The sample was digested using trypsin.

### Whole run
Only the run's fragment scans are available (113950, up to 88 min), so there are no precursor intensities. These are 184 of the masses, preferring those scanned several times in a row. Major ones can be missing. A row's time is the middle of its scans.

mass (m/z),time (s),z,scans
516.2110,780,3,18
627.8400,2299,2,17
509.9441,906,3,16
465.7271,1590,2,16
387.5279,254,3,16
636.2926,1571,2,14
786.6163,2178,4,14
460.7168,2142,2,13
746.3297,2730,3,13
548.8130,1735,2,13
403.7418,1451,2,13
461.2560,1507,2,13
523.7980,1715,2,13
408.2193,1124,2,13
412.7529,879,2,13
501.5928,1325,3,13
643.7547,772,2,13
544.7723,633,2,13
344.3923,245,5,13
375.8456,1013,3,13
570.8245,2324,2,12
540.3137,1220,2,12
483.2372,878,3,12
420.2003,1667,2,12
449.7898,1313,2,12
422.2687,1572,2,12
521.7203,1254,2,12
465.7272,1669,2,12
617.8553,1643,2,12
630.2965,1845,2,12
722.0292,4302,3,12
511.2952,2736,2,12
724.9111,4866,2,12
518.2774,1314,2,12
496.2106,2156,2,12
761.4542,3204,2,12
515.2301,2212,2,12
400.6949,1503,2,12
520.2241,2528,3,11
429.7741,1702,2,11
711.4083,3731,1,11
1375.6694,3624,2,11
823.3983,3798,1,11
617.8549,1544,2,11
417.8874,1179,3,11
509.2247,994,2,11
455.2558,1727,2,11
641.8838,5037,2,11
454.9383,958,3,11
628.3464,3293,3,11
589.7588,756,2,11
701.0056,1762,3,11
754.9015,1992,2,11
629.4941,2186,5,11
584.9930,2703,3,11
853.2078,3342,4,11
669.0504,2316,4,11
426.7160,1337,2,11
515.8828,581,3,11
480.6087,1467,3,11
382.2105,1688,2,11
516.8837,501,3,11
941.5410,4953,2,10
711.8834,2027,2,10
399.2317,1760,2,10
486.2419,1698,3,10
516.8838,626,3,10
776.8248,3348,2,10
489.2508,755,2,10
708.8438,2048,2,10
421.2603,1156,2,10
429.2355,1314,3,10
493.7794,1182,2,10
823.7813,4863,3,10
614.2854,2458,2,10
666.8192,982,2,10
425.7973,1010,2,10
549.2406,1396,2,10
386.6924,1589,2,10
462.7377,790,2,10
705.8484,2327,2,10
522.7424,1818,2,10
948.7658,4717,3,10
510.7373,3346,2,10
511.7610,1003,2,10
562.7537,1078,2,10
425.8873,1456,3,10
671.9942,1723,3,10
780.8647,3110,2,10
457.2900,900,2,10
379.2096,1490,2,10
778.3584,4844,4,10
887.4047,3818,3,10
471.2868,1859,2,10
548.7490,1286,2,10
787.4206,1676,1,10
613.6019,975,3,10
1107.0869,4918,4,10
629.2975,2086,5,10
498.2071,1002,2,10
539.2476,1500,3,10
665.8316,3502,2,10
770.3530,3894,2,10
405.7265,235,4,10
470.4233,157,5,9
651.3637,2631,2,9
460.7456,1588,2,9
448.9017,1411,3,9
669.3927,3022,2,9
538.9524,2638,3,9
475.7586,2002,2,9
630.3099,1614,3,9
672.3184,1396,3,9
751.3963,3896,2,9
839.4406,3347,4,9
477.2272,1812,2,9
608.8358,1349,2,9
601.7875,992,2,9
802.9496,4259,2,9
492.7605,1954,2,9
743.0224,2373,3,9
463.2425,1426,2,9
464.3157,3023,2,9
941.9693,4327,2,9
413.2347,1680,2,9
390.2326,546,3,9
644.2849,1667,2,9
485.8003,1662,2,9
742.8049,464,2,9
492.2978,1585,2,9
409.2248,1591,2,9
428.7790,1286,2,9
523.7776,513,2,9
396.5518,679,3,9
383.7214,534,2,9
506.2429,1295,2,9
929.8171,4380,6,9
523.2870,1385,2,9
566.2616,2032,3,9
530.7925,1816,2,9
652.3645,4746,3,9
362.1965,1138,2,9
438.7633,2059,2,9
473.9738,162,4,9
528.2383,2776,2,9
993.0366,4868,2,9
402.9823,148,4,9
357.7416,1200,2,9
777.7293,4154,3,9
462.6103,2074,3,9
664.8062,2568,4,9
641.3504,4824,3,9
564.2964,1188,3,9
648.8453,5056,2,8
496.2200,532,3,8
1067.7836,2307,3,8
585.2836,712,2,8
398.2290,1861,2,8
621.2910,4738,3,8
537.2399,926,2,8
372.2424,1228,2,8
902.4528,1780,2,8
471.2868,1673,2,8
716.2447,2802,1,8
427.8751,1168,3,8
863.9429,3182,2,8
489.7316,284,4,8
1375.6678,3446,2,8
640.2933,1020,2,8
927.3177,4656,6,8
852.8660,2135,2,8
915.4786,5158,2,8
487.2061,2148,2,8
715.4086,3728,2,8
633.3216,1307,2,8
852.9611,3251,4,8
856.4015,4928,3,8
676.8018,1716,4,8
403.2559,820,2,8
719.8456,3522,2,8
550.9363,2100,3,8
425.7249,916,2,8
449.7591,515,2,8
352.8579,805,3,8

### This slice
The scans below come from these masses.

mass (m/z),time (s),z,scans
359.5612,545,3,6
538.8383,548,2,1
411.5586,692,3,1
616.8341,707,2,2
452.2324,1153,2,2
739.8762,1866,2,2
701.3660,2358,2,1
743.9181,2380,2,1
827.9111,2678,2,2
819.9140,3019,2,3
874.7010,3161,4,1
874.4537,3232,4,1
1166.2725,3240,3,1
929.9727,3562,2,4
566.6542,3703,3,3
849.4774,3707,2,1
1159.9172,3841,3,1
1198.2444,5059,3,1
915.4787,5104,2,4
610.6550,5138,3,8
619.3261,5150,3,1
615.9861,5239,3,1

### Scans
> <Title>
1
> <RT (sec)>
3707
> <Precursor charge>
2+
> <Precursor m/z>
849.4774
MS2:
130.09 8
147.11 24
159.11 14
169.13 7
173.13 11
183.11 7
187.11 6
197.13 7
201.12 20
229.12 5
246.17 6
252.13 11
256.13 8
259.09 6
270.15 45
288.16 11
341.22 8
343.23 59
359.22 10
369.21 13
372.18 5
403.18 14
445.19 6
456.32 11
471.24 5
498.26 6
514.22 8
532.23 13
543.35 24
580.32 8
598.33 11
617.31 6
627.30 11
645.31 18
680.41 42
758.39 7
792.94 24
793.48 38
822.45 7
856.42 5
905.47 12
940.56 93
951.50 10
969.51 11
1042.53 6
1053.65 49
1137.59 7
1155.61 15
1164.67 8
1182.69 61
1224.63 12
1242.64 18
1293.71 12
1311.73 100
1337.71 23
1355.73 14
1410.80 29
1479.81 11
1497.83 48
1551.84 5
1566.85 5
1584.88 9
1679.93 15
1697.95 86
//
Peptide candidates:
1. ISSVEEIFLHSLPVK - 99%
Matched peaks: 130.09 [y1-NH3], 147.11 [y1], 169.13 [internal PV-CO], 173.13 [a2], 183.11 [b2-H2O], 187.11 [internal SV], 197.13 [internal PV], 201.12 [b2], 229.12 [internal VE], 259.09 [internal EE], 270.15 [b3-H2O], 288.16 [b3], 343.23 [y3], 369.21 [b4-H2O], 372.18 [internal EEI], 403.18 [internal SSVE], 445.19 [internal SVEE], 456.32 [y4], 471.24 [internal VEEI], 498.26 [b5-H2O], 543.35 [y5], 617.31 [a6], 627.30 [b6-H2O], 645.31 [b6], 680.41 [y6], 758.39 [b7], 792.94 [y14 2+], 905.47 [b8], 940.56 [y8], 1053.65 [y9], 1137.59 [b10-H2O], 1155.61 [b10], 1164.67 [y10-H2O], 1182.69 [y10], 1224.63 [b11-H2O], 1242.64 [b11], 1293.71 [y11-H2O], 1311.73 [y11], 1337.71 [b12-H2O], 1355.73 [b12], 1410.80 [y12], 1479.81 [y13-H2O], 1497.83 [y13], 1551.84 [b14], 1566.85 [y14-H2O], 1697.95 [prec]

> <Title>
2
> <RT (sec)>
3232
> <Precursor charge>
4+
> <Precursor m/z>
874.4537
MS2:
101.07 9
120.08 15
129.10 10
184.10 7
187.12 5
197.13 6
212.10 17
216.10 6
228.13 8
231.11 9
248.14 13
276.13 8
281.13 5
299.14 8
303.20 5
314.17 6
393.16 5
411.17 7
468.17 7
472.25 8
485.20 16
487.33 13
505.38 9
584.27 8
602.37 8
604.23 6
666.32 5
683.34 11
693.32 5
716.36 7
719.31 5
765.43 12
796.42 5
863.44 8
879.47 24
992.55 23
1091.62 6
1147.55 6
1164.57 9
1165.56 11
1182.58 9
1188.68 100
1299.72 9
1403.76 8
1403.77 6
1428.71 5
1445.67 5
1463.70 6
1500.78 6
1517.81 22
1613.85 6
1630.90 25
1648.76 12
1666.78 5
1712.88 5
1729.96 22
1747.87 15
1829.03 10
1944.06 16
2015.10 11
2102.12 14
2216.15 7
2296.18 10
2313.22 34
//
Peptide candidates:
1. QFTLKDFSTNPNSADVVLNSQPVLNYDALRK - 99%
Matched peaks: 101.07 [a1], 120.08 [imm(F)], 197.13 [internal PV], 212.10 [internal NP], 216.10 [internal TN], 228.13 [internal LN], 248.14 [a2], 276.13 [b2], 281.13 [internal PNS-H2O], 299.14 [internal PNS], 314.17 [internal DVV], 485.20 [internal PNSAD], 584.27 [internal PNSADV], 602.37 [y5], 716.36 [b6-NH3], 765.43 [y6], 863.44 [b7-NH3], 879.47 [y7], 992.55 [y8], 1091.62 [y9], 1164.57 [b10-H2O], 1165.56 [b10-NH3], 1182.58 [b10], 1188.68 [y10], 1299.72 [y11-NH3], 1403.77 [y12], 1500.78 [y13-NH3], 1517.81 [y13], 1630.90 [y14], 1648.76 [b15-H2O], 1666.78 [b15], 1729.96 [y15], 1829.03 [y16], 1944.06 [y17], 2015.10 [y18], 2102.12 [y19], 2216.15 [y20], 2296.18 [y21-NH3], 2313.22 [y21]

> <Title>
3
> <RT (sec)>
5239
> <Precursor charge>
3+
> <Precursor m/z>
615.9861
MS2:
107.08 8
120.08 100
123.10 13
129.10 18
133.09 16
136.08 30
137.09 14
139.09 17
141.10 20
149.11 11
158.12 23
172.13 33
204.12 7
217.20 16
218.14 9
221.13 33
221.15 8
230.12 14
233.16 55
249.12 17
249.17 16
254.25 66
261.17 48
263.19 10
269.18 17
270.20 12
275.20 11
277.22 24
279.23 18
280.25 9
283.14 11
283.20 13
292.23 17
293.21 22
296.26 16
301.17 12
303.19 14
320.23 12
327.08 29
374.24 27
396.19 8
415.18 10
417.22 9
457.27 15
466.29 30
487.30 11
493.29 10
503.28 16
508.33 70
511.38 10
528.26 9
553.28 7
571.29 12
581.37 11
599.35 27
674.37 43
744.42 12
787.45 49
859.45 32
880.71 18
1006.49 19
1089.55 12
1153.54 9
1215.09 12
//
Peptide candidates:
1. LFLGVYFM(+15.99)DQIEAGVK - 90%
Matched peaks: 120.08 [imm(F)], 129.10 [y1-H2O], 136.08 [imm(Y)], 233.16 [a2], 374.24 [b3], 503.28 [y5], 599.35 [y6-NH3], 744.42 [y7], 859.45 [y8], 1006.49 [y9], 1089.55 [y10-CH4SO], 1153.54 [y10]

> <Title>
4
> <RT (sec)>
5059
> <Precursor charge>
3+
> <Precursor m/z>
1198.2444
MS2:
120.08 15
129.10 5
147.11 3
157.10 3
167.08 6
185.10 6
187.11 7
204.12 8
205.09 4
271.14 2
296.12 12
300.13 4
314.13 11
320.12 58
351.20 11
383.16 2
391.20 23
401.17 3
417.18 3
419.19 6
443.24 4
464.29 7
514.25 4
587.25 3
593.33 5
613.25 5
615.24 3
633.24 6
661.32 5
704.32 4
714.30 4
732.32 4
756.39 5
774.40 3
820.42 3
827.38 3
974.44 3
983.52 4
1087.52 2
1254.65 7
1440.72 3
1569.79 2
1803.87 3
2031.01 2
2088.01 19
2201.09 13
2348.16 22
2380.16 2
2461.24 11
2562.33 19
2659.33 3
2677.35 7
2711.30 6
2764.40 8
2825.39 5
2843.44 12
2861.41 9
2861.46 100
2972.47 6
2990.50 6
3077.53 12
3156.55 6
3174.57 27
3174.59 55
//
Peptide candidates:
1. FGDVPSEPSDTLFLGNLSFEADRDNLYEIFGK - 99%
Matched peaks: 120.08 [imm(F)], 129.10 [y1-H2O], 147.11 [y1], 187.11 [y2-NH3], 205.09 [b2], 296.12 [internal PSE-H2O], 314.13 [internal PSE], 320.12 [b3], 351.20 [y3], 391.20 [a4], 401.17 [internal SEPS], 419.19 [b4], 464.29 [y4], 514.25 [internal PSDTL], 593.33 [y5], 613.25 [internal PSEPSD], 661.32 [internal PSDTLF], 704.32 [a7], 714.30 [b7-H2O], 732.32 [b7], 756.39 [y6], 983.52 [y8], 1254.65 [y10], 1440.72 [y12], 1803.87 [y15], 2031.01 [y17], 2088.01 [y18], 2201.09 [y19], 2348.16 [y20], 2461.24 [y21], 2562.33 [y22], 2659.33 [y23-H2O], 2677.35 [y23], 2843.44 [y25-H2O], 2861.41 [y25], 2972.47 [y26-H2O], 3077.53 [y27], 3156.55 [y28-H2O], 3174.57 [y28]

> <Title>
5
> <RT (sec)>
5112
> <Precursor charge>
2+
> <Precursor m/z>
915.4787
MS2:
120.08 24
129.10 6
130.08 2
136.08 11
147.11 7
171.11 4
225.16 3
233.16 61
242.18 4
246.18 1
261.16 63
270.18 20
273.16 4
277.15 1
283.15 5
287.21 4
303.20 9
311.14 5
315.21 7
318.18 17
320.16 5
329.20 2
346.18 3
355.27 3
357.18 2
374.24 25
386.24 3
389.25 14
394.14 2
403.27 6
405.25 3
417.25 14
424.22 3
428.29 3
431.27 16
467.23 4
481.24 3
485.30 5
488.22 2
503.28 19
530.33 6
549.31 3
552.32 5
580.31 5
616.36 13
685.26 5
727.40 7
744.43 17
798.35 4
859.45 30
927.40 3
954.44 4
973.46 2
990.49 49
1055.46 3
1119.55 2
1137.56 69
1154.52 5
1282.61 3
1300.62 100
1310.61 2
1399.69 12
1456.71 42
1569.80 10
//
Relative to scan 3, this peptide measures about 15.99 Da lighter. Recurring here: that scan's y5, y7 and y8. Shifted by that mass: scan 3's y9 to 990.49, y10 to 1137.56.
Peptide candidates:
1. LFLGVYFMDQIEAGVK - 99%
Matched peaks: 120.08 [imm(F)], 129.10 [y1-H2O], 136.08 [imm(Y)], 147.11 [y1], 171.11 [internal LG], 233.16 [a2], 246.18 [y2], 261.16 [b2], 270.18 [internal LGV], 303.20 [y3], 311.14 [internal YF], 318.18 [internal FLG], 320.16 [internal GVY], 357.18 [internal DQI], 394.14 [internal FMD], 403.27 [a4], 417.25 [internal FLGV], 431.27 [b4], 467.23 [internal GVYF], 503.28 [y5], 530.33 [b5], 616.36 [y6], 727.40 [y7-NH3], 744.43 [y7], 859.45 [y8], 973.46 [y9-NH3], 990.49 [y9], 1119.55 [y10-H2O], 1137.56 [y10], 1282.61 [y11-H2O], 1300.62 [y11], 1399.69 [y12], 1456.71 [b12], 1569.80 [y14]

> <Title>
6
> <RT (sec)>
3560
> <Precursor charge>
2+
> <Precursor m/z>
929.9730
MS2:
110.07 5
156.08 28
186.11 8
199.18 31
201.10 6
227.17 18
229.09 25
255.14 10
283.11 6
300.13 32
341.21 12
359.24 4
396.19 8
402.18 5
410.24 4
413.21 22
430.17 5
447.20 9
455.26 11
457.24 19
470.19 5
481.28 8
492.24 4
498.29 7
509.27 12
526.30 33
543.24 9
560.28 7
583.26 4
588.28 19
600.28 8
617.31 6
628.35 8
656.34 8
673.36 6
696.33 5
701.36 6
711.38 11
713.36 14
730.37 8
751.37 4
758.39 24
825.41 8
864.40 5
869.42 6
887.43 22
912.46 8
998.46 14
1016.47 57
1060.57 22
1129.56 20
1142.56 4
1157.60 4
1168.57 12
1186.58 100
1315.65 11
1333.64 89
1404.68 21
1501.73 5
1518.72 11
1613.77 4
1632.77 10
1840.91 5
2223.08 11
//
Peptide candidates:
1. IINNAFGIEEGLMTTVH - 99%
Matched peaks: 110.07 [imm(H)], 156.08 [y1], 227.17 [b2], 229.09 [internal NN], 255.14 [y2], 300.13 [internal NNA], 341.21 [b3], 413.21 [internal INNA], 447.20 [internal NNAF], 455.26 [b4], 457.24 [y4], 509.27 [b5-NH3], 526.30 [b5], 588.28 [y5], 656.34 [b6-NH3], 673.36 [b6], 701.36 [y6], 713.36 [b7-NH3], 758.39 [y7], 869.42 [y8-H2O], 887.43 [y8], 998.46 [y9-H2O], 1016.47 [y9], 1129.56 [y10], 1168.57 [y11-H2O], 1186.58 [y11], 1315.65 [y12-H2O], 1333.64 [y12], 1404.68 [y13], 1518.72 [y14], 1632.77 [y15]

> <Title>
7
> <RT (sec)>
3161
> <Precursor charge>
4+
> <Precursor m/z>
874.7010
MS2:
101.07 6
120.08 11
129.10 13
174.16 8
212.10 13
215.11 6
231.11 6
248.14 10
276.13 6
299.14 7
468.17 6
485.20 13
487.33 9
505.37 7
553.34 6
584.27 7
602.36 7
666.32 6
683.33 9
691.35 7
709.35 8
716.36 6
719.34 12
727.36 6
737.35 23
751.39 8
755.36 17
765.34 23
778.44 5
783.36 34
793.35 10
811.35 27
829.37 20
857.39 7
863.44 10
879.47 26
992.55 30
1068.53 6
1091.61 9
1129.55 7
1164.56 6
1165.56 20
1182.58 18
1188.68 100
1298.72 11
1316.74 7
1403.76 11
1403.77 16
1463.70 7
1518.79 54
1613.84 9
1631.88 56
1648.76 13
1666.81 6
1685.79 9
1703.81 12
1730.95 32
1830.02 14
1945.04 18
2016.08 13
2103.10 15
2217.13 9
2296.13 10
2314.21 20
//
Relative to scan 2, this peptide measures about 0.99 Da heavier. Shared peaks include that scan's b2, b10, y5, y7, y8, y9, y10 and y12. Moved by the same mass: that scan's y13 to 1518.79, y14 to 1631.88, y15 to 1730.95, y16 to 1830.02, y17 to 1945.04.
Peptide candidates:
1. QFTLKDFSTNPNSADVVLN(+0.98)SQPVLNYDALRK - 98%
Matched peaks: 101.07 [a1], 120.08 [imm(F)], 129.10 [y1-H2O], 212.10 [internal NP], 248.14 [a2], 276.13 [b2], 299.14 [internal PNS], 485.20 [internal PNSAD], 584.27 [internal PNSADV], 602.36 [y5], 716.36 [b6-NH3], 751.39 [y13-NH3 2+], 863.44 [b7-NH3], 879.47 [y7], 992.55 [y8], 1068.53 [b9], 1091.61 [y9], 1164.56 [b10-H2O], 1165.56 [b10-NH3], 1182.58 [b10], 1188.68 [y10], 1298.72 [y11-H2O], 1316.74 [y11], 1403.77 [y12], 1518.79 [y13], 1631.88 [y14], 1648.76 [b15-H2O], 1666.81 [b30-NH3 2+], 1730.95 [y15], 1830.02 [y16], 1945.04 [y17], 2016.08 [y18], 2103.10 [y19], 2217.13 [y20], 2314.21 [y21]

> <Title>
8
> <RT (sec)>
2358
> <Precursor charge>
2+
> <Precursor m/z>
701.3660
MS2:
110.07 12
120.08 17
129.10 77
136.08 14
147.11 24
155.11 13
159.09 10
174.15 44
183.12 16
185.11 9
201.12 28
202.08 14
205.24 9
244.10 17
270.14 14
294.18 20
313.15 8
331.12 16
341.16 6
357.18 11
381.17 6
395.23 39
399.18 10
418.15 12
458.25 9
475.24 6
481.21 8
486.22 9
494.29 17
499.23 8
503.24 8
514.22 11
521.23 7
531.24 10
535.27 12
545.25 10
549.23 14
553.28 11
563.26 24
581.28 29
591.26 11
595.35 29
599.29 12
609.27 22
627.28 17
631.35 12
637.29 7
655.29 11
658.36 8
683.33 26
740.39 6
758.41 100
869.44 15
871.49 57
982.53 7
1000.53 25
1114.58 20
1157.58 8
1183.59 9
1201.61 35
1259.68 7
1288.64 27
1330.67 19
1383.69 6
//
Peptide candidates:
1. LSSNEIYTVTFK - 99%
Matched peaks: 120.08 [imm(F)], 129.10 [y1-H2O], 136.08 [imm(Y)], 183.12 [b2-H2O], 201.12 [b2], 294.18 [y2], 331.12 [internal SNE], 357.18 [internal NEI], 395.23 [y3], 418.15 [internal SSNE], 494.29 [y4], 514.22 [b5-NH3], 531.24 [b5], 595.35 [y5], 740.39 [y6-H2O], 758.41 [y6], 871.49 [y7], 982.53 [y8-H2O], 1000.53 [y8], 1114.58 [y9], 1183.59 [y10-H2O], 1201.61 [y10], 1288.64 [y11]

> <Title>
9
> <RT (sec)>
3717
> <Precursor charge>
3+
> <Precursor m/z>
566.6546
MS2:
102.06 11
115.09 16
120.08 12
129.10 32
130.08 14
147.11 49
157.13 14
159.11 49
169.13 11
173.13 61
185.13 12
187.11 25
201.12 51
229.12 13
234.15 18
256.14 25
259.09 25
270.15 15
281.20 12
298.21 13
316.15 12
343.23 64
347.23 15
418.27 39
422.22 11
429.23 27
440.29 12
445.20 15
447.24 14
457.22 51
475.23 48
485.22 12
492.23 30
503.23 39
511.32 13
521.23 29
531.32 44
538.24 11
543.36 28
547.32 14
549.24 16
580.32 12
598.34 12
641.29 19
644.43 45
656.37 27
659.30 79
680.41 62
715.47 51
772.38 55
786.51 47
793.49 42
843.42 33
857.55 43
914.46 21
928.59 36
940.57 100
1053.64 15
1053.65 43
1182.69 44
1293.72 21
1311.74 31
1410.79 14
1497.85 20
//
Peptide candidates:
1. VTSVEEIFLHSLPVK - 60%
2. ISSVEEIFLHSLPVK - 30%
The evidence is split between these peptides.
Matched peaks for the leading candidate: 102.06 [imm(E)], 120.08 [imm(F)], 129.10 [y1-H2O], 173.13 [a2], 201.12 [b2], 270.15 [b3-H2O], 316.15 [internal SVE], 343.23 [y3], 543.36 [y5], 656.37 [y11 2+], 680.41 [y6], 793.49 [y7], 940.57 [y8], 1053.64 [y9], 1182.69 [y10], 1293.72 [y11-H2O], 1311.74 [y11], 1410.79 [y12], 1497.85 [y13]

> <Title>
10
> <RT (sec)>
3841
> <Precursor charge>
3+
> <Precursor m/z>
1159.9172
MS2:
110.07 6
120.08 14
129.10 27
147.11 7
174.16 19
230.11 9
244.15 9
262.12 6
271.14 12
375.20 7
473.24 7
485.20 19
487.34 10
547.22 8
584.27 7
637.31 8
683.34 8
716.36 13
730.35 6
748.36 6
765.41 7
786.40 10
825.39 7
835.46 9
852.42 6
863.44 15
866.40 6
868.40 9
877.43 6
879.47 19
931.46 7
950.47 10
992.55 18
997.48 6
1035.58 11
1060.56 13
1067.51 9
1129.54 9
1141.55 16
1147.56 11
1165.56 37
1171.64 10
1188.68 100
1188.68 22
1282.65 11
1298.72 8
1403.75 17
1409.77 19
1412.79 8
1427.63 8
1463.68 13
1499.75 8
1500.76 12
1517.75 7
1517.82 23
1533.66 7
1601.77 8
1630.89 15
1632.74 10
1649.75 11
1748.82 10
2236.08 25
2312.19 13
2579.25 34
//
Against scan 2, the neutral mass is about 17.06 Da lighter. The peaks in common include scan 2's y7, y8, y10, y12, y13 and y14. Shifted by that mass: scan 2's b15 to 1649.75.
Peptide candidates:
1. (-17.03)-QFTLKDFSTNPNSADVVLNSQPVLNYDALRK - 90%
Matched peaks: 120.08 [imm(F)], 129.10 [y1-H2O], 147.11 [y1], 473.24 [b4], 485.20 [internal PNSAD], 487.34 [y4], 584.27 [internal PNSADV], 716.36 [b6], 765.41 [y6], 825.39 [b15 2+], 863.44 [b7], 866.40 [b16-NH3 2+], 879.47 [y7], 950.47 [b8], 992.55 [y8], 1147.56 [b10-H2O], 1165.56 [b10], 1171.64 [y10-NH3], 1188.68 [y10], 1298.72 [y11-H2O], 1403.75 [y12], 1463.68 [b13], 1500.76 [y13-NH3], 1517.82 [y13], 1630.89 [y14], 1632.74 [b15-NH3], 1649.75 [b15], 1748.82 [b16]

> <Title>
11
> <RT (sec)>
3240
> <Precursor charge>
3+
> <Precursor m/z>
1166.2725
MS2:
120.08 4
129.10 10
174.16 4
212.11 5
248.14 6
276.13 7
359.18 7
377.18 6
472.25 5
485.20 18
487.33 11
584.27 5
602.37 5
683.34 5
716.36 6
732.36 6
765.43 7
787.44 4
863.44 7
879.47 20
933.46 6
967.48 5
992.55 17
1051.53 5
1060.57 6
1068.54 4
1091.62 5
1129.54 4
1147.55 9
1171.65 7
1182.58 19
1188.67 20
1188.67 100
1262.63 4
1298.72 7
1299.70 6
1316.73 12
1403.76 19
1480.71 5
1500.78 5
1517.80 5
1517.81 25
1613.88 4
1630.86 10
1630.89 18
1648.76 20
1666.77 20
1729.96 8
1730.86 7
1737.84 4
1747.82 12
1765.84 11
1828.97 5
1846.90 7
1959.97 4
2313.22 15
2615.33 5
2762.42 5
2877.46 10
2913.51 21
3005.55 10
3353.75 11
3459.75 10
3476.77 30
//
Peptide candidates:
1. QFTLKDFSTNPNSADVVLNSQPVLNYDALRK at M+2 - 99%
Matched peaks: 120.08 [imm(F)], 212.11 [internal NP], 248.14 [a2], 276.13 [b2], 377.18 [b3], 472.25 [b4-H2O], 487.33 [y4], 584.27 [internal PNSADV], 602.37 [y5], 716.36 [b6-NH3], 765.43 [y6], 863.44 [b7-NH3], 879.47 [y7], 967.48 [b8], 992.55 [y8], 1068.54 [b9], 1091.62 [y9], 1171.65 [y10-NH3], 1182.58 [b10], 1188.67 [y10], 1298.72 [y11-H2O], 1299.70 [y11-NH3], 1316.73 [y11], 1403.76 [y12], 1480.71 [b13], 1500.78 [y13-NH3], 1517.80 [y13], 1613.88 [y14-NH3], 1630.89 [y14], 1648.76 [b15-H2O], 1666.77 [b15], 1729.96 [y15], 1737.84 [a16], 1747.82 [b16-H2O], 1765.84 [b16], 1846.90 [b17-H2O], 1959.97 [b18-H2O], 2313.22 [y21], 2615.33 [y24], 2762.42 [y25], 2877.46 [y26], 3005.55 [y27]

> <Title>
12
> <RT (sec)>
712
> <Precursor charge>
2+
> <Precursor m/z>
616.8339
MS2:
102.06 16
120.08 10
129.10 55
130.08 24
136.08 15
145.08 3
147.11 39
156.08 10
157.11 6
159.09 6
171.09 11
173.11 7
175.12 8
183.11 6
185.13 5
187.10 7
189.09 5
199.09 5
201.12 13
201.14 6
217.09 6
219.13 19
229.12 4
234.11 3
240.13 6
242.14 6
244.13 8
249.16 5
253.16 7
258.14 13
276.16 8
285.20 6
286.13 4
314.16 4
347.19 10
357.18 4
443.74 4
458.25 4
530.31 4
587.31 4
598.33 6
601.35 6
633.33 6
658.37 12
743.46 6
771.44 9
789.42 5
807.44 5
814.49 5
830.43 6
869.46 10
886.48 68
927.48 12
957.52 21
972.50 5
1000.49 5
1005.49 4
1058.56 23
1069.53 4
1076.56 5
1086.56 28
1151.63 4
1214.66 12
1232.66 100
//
Peptide candidates:
1. RPYIAGLDAEK - 99%
Matched peaks: 102.06 [imm(E)], 136.08 [imm(Y)], 276.16 [y2], 347.19 [y3], 357.18 [internal AGLD], 443.74 [b8 2+], 530.31 [b4], 601.35 [b5], 658.37 [b6], 869.46 [b8-NH3], 886.48 [b8], 957.52 [b9], 1058.56 [y10-H2O], 1069.53 [b10-NH3], 1076.56 [y10], 1086.56 [b10], 1232.66 [prec]

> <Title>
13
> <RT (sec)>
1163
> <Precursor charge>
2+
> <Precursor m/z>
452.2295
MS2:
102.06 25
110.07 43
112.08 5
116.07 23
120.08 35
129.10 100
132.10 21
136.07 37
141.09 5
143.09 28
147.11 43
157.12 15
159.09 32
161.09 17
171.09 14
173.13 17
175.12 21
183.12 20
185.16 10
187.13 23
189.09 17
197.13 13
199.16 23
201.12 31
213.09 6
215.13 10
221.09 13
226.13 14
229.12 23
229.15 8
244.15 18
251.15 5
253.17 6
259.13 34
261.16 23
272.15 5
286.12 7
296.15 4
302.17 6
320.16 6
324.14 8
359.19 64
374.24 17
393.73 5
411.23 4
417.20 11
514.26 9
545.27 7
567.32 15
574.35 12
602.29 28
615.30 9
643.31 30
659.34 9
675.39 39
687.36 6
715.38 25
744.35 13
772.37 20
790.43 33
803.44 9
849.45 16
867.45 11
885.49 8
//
Peptide candidates:
1. STLGWPDK - 98%
Matched peaks: 129.10 [y1-H2O], 147.11 [y1], 159.09 [imm(W)], 161.09 [a2], 189.09 [b2], 302.17 [b3], 359.19 [b4], 545.27 [b5], 602.29 [y5], 715.38 [y6]

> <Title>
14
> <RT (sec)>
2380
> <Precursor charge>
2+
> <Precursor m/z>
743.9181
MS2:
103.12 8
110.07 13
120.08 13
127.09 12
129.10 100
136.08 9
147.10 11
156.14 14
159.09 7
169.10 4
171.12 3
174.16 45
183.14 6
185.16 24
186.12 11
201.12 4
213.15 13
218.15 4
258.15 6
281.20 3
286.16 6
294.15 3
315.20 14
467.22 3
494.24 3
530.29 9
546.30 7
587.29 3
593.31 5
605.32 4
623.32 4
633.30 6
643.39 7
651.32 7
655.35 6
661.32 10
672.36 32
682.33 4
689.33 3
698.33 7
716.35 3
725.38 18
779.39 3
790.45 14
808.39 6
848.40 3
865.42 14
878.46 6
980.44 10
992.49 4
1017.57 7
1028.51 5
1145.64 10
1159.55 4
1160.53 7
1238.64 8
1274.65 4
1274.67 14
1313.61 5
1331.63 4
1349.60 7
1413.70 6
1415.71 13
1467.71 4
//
Peptide candidates:
1. IVEGANLFISQPAK - 99%
Matched peaks: 120.08 [imm(F)], 129.10 [y1-H2O], 201.12 [y2-NH3], 218.15 [y2], 315.20 [y3], 530.29 [y5], 643.39 [y6], 790.45 [y7], 1017.57 [y9], 1145.64 [y11], 1274.67 [y12]

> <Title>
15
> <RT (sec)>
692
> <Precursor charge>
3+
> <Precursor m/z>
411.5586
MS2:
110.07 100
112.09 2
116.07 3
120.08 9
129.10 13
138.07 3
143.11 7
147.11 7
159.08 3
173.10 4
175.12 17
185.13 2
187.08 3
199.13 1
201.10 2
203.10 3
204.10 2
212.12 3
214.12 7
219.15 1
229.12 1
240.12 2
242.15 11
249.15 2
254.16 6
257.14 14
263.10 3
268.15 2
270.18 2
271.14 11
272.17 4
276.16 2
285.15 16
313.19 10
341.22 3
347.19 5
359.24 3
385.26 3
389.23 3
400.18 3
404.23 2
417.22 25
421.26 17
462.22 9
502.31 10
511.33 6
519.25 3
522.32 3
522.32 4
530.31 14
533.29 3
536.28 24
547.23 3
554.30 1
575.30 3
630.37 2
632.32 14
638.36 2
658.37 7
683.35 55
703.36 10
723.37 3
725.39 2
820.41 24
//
The same neutral mass as scan 12, at another charge and at about the same time. Shared peaks include scan 12's b4, b6, y2 and y3.
Peptide candidates:
1. RPYIAGLDAEK - 99%
Matched peaks: 112.09 [imm(R-NH3)], 254.16 [b2], 276.16 [y2], 347.19 [y3], 389.23 [a3], 417.22 [b3], 462.22 [y4], 502.31 [a4], 530.31 [b4], 575.30 [y5], 632.32 [y6], 658.37 [b6], 703.36 [y7]

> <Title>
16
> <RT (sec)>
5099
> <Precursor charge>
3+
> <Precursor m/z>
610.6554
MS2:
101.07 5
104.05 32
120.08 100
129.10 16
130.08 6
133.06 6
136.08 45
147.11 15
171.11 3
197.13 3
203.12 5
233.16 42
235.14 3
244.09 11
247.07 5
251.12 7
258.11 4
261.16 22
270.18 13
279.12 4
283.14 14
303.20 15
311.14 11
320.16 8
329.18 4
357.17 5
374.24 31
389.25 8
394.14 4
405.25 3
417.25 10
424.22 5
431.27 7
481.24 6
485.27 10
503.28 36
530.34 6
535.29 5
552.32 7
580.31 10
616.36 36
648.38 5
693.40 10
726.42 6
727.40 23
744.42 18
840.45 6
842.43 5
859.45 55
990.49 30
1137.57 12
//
Same neutral mass as scan 5, at another charge and at about the same time. Shared peaks include that scan's y1, y3, y5, y6, y7, y8, y9 and y10.
Peptide candidates:
1. LFLGVYFMDQIEAGVK - 99%
Matched peaks: 101.07 [imm(Q)], 104.05 [imm(M)], 120.08 [imm(F)], 136.08 [imm(Y)], 147.11 [y1], 171.11 [internal LG], 233.16 [a2], 244.09 [internal DQ], 247.07 [internal MD], 251.12 [internal FM-CO], 258.11 [internal EAG], 261.16 [b2], 270.18 [internal LGV], 279.12 [internal FM], 303.20 [y3], 320.16 [internal GVY], 357.17 [internal DQI], 374.24 [b3], 394.14 [internal FMD], 417.25 [internal FLGV], 431.27 [b4], 485.27 [y5-H2O], 503.28 [y5], 530.34 [b5], 616.36 [y6], 693.40 [b6], 726.42 [y7-H2O], 727.40 [y7-NH3], 744.42 [y7], 840.45 [b7], 842.43 [y8-NH3], 859.45 [y8], 990.49 [y9], 1137.57 [y10]

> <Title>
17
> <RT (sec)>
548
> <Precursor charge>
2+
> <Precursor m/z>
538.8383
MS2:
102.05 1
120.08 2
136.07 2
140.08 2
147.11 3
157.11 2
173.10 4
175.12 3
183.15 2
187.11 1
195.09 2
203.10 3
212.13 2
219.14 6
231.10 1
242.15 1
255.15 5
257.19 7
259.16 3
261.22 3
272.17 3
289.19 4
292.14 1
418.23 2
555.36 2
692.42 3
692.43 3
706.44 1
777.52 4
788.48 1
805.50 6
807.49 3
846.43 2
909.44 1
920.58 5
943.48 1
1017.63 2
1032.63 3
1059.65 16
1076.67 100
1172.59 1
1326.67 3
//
Peptide candidates:
1. RITALHLPR - 90%
Matched peaks: 157.11 [y1-H2O], 175.12 [y1], 255.15 [y2-NH3], 272.17 [y2], 555.36 [b5], 692.42 [b6], 706.44 [y6], 788.48 [b7-NH3], 805.50 [b7], 807.49 [y7], 920.58 [y8], 1076.67 [prec]

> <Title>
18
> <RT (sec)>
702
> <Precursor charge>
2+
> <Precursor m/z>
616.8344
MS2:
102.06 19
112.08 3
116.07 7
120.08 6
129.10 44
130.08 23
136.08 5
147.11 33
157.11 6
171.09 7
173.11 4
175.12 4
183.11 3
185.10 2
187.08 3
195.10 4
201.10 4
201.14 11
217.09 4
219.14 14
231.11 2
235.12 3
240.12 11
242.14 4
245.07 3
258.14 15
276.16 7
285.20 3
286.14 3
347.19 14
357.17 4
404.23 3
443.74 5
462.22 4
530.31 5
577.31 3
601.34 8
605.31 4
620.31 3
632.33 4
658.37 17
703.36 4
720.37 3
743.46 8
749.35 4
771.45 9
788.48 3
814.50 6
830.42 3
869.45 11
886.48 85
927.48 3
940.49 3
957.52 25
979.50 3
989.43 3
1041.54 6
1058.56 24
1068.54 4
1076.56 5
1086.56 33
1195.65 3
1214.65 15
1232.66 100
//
The same neutral mass as scan 15, at another charge and at about the same time. Recurring here: scan 15's b4, b6, y2, y3, y4, y6 and y7.
Peptide candidates:
1. RPYIAGLDAEK - 99%
Matched peaks: 102.06 [imm(E)], 136.08 [imm(Y)], 147.11 [y1], 258.14 [y2-H2O], 276.16 [y2], 286.14 [internal GLD], 347.19 [y3], 357.17 [internal AGLD], 443.74 [b8 2+], 462.22 [y4], 530.31 [b4], 601.34 [b5], 632.33 [y6], 658.37 [b6], 703.36 [y7], 743.46 [a7], 771.45 [b7], 869.45 [b8-NH3], 886.48 [b8], 940.49 [b9-NH3], 957.52 [b9], 979.50 [y9], 1058.56 [y10-H2O], 1068.54 [b10-H2O], 1076.56 [y10], 1086.56 [b10], 1232.66 [prec]

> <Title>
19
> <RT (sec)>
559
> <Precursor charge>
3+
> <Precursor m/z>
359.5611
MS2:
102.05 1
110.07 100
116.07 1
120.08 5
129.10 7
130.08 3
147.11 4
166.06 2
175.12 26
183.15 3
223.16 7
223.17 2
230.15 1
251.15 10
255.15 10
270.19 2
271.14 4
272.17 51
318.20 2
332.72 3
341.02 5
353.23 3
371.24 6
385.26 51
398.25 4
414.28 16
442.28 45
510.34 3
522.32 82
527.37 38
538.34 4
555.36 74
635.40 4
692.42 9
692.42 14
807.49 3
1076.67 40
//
Same neutral mass as scan 17, at another charge and at about the same time. The peaks in common include that scan's b5, b6, y1, y2 and y7.
Peptide candidates:
1. RITALHLPR - 99%
Matched peaks: 110.07 [imm(H)], 175.12 [y1], 223.16 [internal LH-CO], 251.15 [internal LH], 255.15 [y2-NH3], 270.19 [b2], 272.17 [y2], 318.20 [y5 2+], 353.23 [b3-H2O], 371.24 [b3], 385.26 [y3], 414.28 [a4], 442.28 [b4], 522.32 [y4], 527.37 [a5], 538.34 [b5-NH3], 555.36 [b5], 635.40 [y5], 692.42 [b6], 807.49 [y7], 1076.67 [prec]

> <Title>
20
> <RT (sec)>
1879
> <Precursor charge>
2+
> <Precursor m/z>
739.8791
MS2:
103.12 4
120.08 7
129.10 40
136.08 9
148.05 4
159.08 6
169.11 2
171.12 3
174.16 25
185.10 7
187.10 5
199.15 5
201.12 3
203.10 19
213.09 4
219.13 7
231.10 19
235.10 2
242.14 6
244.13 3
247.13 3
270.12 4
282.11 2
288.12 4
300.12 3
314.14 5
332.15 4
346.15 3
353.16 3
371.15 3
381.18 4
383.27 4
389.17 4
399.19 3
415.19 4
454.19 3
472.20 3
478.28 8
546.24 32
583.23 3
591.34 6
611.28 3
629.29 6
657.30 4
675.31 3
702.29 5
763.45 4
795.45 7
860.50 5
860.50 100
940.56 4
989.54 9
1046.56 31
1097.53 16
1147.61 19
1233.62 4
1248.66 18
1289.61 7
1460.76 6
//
Peptide candidates:
1. TETTGEPATIFVGR - 99%
Matched peaks: 120.08 [imm(F)], 203.10 [a2], 213.09 [b2-H2O], 231.10 [b2], 288.12 [internal TGE], 314.14 [b3-H2O], 332.15 [b3], 389.17 [internal ETTG], 399.19 [internal EPAT], 415.19 [b4-H2O], 472.20 [b5-H2O], 478.28 [y4], 763.45 [y7], 860.50 [y8], 989.54 [y9], 1046.56 [y10], 1147.61 [y11], 1248.66 [y12]

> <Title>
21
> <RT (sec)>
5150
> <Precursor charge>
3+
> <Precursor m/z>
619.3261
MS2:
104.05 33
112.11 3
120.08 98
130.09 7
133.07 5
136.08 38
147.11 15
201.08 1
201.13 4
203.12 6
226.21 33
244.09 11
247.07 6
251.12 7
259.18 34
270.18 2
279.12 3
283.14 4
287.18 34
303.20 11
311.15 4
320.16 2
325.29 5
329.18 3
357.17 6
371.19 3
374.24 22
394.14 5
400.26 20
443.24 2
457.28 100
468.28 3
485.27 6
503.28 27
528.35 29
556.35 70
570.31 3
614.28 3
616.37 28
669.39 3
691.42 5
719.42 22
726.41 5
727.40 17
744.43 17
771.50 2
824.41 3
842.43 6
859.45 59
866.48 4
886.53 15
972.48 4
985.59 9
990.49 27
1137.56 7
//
Compared with scan 16, the neutral mass is about 26.01 Da heavier. Recurring here: scan 16's y1, y3, y5, y6, y7, y8, y9 and y10. Shifted by that mass: scan 16's b2 to 287.18, b3 to 400.26, b4 to 457.28, b5 to 556.35, b6 to 719.42.
Peptide candidates:
1. (+26.02)-LFLGVYFMDQIEAGVK - 90%
Matched peaks: 104.05 [imm(M)], 112.11 [a1], 120.08 [imm(F)], 130.09 [y1-NH3], 136.08 [imm(Y)], 147.11 [y1], 244.09 [internal DQ], 247.07 [internal MD], 251.12 [internal FM-CO], 259.18 [a2], 270.18 [internal LGV], 279.12 [internal FM], 287.18 [b2], 303.20 [y3], 320.16 [internal GVY], 371.19 [internal QIE], 374.24 [y4], 394.14 [internal FMD], 400.26 [b3], 457.28 [b4], 485.27 [y5-H2O], 503.28 [y5], 528.35 [a5], 556.35 [b5], 616.37 [y6], 691.42 [a6], 719.42 [b6], 726.41 [y7-H2O], 727.40 [y7-NH3], 744.43 [y7], 842.43 [y8-NH3], 859.45 [y8], 866.48 [b7], 972.48 [y9-H2O], 990.49 [y9], 1137.56 [y10]

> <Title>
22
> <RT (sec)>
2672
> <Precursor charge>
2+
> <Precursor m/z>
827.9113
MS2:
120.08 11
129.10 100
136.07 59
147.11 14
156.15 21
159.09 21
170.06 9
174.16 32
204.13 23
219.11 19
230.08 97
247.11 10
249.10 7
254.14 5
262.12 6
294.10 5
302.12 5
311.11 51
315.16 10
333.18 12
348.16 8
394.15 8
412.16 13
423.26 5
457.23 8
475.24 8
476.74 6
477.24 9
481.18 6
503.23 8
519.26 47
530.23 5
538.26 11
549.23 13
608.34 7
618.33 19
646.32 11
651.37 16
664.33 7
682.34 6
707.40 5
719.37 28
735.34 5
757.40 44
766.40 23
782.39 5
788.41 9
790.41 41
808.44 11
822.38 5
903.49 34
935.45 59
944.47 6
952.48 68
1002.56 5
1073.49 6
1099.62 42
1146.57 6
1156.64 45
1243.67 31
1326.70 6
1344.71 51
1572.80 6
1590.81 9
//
Peptide candidates:
1. YM(+15.99)TSGPVLATVWEGK - 99%
Matched peaks: 129.10 [y1-H2O], 136.07 [imm(Y)], 159.09 [imm(W)], 204.13 [y2], 247.11 [b2-CH4SO], 311.11 [b2], 315.16 [y3-H2O], 333.18 [y3], 348.16 [b3-CH4SO], 412.16 [b3], 481.18 [b4-H2O], 519.26 [y4], 618.33 [y5], 719.37 [y6], 790.41 [y7], 903.49 [y8], 1002.56 [y9], 1099.62 [y10], 1156.64 [y11], 1243.67 [y12], 1326.70 [y13-H2O], 1344.71 [y13]

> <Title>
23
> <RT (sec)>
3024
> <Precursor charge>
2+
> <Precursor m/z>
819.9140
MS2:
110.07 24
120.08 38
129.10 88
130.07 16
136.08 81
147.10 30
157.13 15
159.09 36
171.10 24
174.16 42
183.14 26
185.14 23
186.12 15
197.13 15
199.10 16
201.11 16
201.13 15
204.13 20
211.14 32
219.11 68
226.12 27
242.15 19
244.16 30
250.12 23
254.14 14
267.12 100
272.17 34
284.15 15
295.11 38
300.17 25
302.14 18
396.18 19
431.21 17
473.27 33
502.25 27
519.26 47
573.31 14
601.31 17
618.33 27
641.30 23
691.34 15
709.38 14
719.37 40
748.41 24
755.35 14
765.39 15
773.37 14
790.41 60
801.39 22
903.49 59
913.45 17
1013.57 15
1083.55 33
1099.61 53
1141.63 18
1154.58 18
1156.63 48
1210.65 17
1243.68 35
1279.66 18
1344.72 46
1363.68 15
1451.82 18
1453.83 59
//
Compared with scan 22, this peptide measures about 15.99 Da lighter. The peaks in common include that scan's y5, y6, y7, y8, y10, y11, y12 and y13. Shifted by that mass: scan 22's b2 to 295.11.
Peptide candidates:
1. YMTSGPVLATVWEGK - 99%
Matched peaks: 136.08 [imm(Y)], 159.09 [imm(W)], 204.13 [y2], 267.12 [a2], 295.11 [b2], 519.26 [y4], 618.33 [y5], 719.37 [y6], 773.37 [y7-NH3], 790.41 [y7], 903.49 [y8], 1099.61 [y10], 1156.63 [y11], 1243.68 [y12], 1344.72 [y13]

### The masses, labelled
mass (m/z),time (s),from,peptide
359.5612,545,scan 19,RITALHLPR
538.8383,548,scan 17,RITALHLPR
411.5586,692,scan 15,RPYIAGLDAEK
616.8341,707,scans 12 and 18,RPYIAGLDAEK
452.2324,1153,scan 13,STLGWPDK
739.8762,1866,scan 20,TETTGEPATIFVGR
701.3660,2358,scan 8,LSSNEIYTVTFK
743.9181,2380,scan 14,IVEGANLFISQPAK
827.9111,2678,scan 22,YM(+15.99)TSGPVLATVWEGK
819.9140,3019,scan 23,YMTSGPVLATVWEGK
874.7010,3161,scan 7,QFTLKDFSTNPNSADVVLN(+0.98)SQPVLNYDALRK
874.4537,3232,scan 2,QFTLKDFSTNPNSADVVLNSQPVLNYDALRK
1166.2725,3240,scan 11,QFTLKDFSTNPNSADVVLNSQPVLNYDALRK at M+2
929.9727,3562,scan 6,IINNAFGIEEGLMTTVH
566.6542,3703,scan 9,VTSVEEIFLHSLPVK (uncertain)
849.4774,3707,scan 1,ISSVEEIFLHSLPVK
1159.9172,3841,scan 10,(-17.03)-QFTLKDFSTNPNSADVVLNSQPVLNYDALRK
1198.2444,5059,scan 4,FGDVPSEPSDTLFLGNLSFEADRDNLYEIFGK
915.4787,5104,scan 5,LFLGVYFMDQIEAGVK
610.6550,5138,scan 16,LFLGVYFMDQIEAGVK
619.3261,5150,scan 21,(+26.02)-LFLGVYFMDQIEAGVK
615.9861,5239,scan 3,LFLGVYFM(+15.99)DQIEAGVK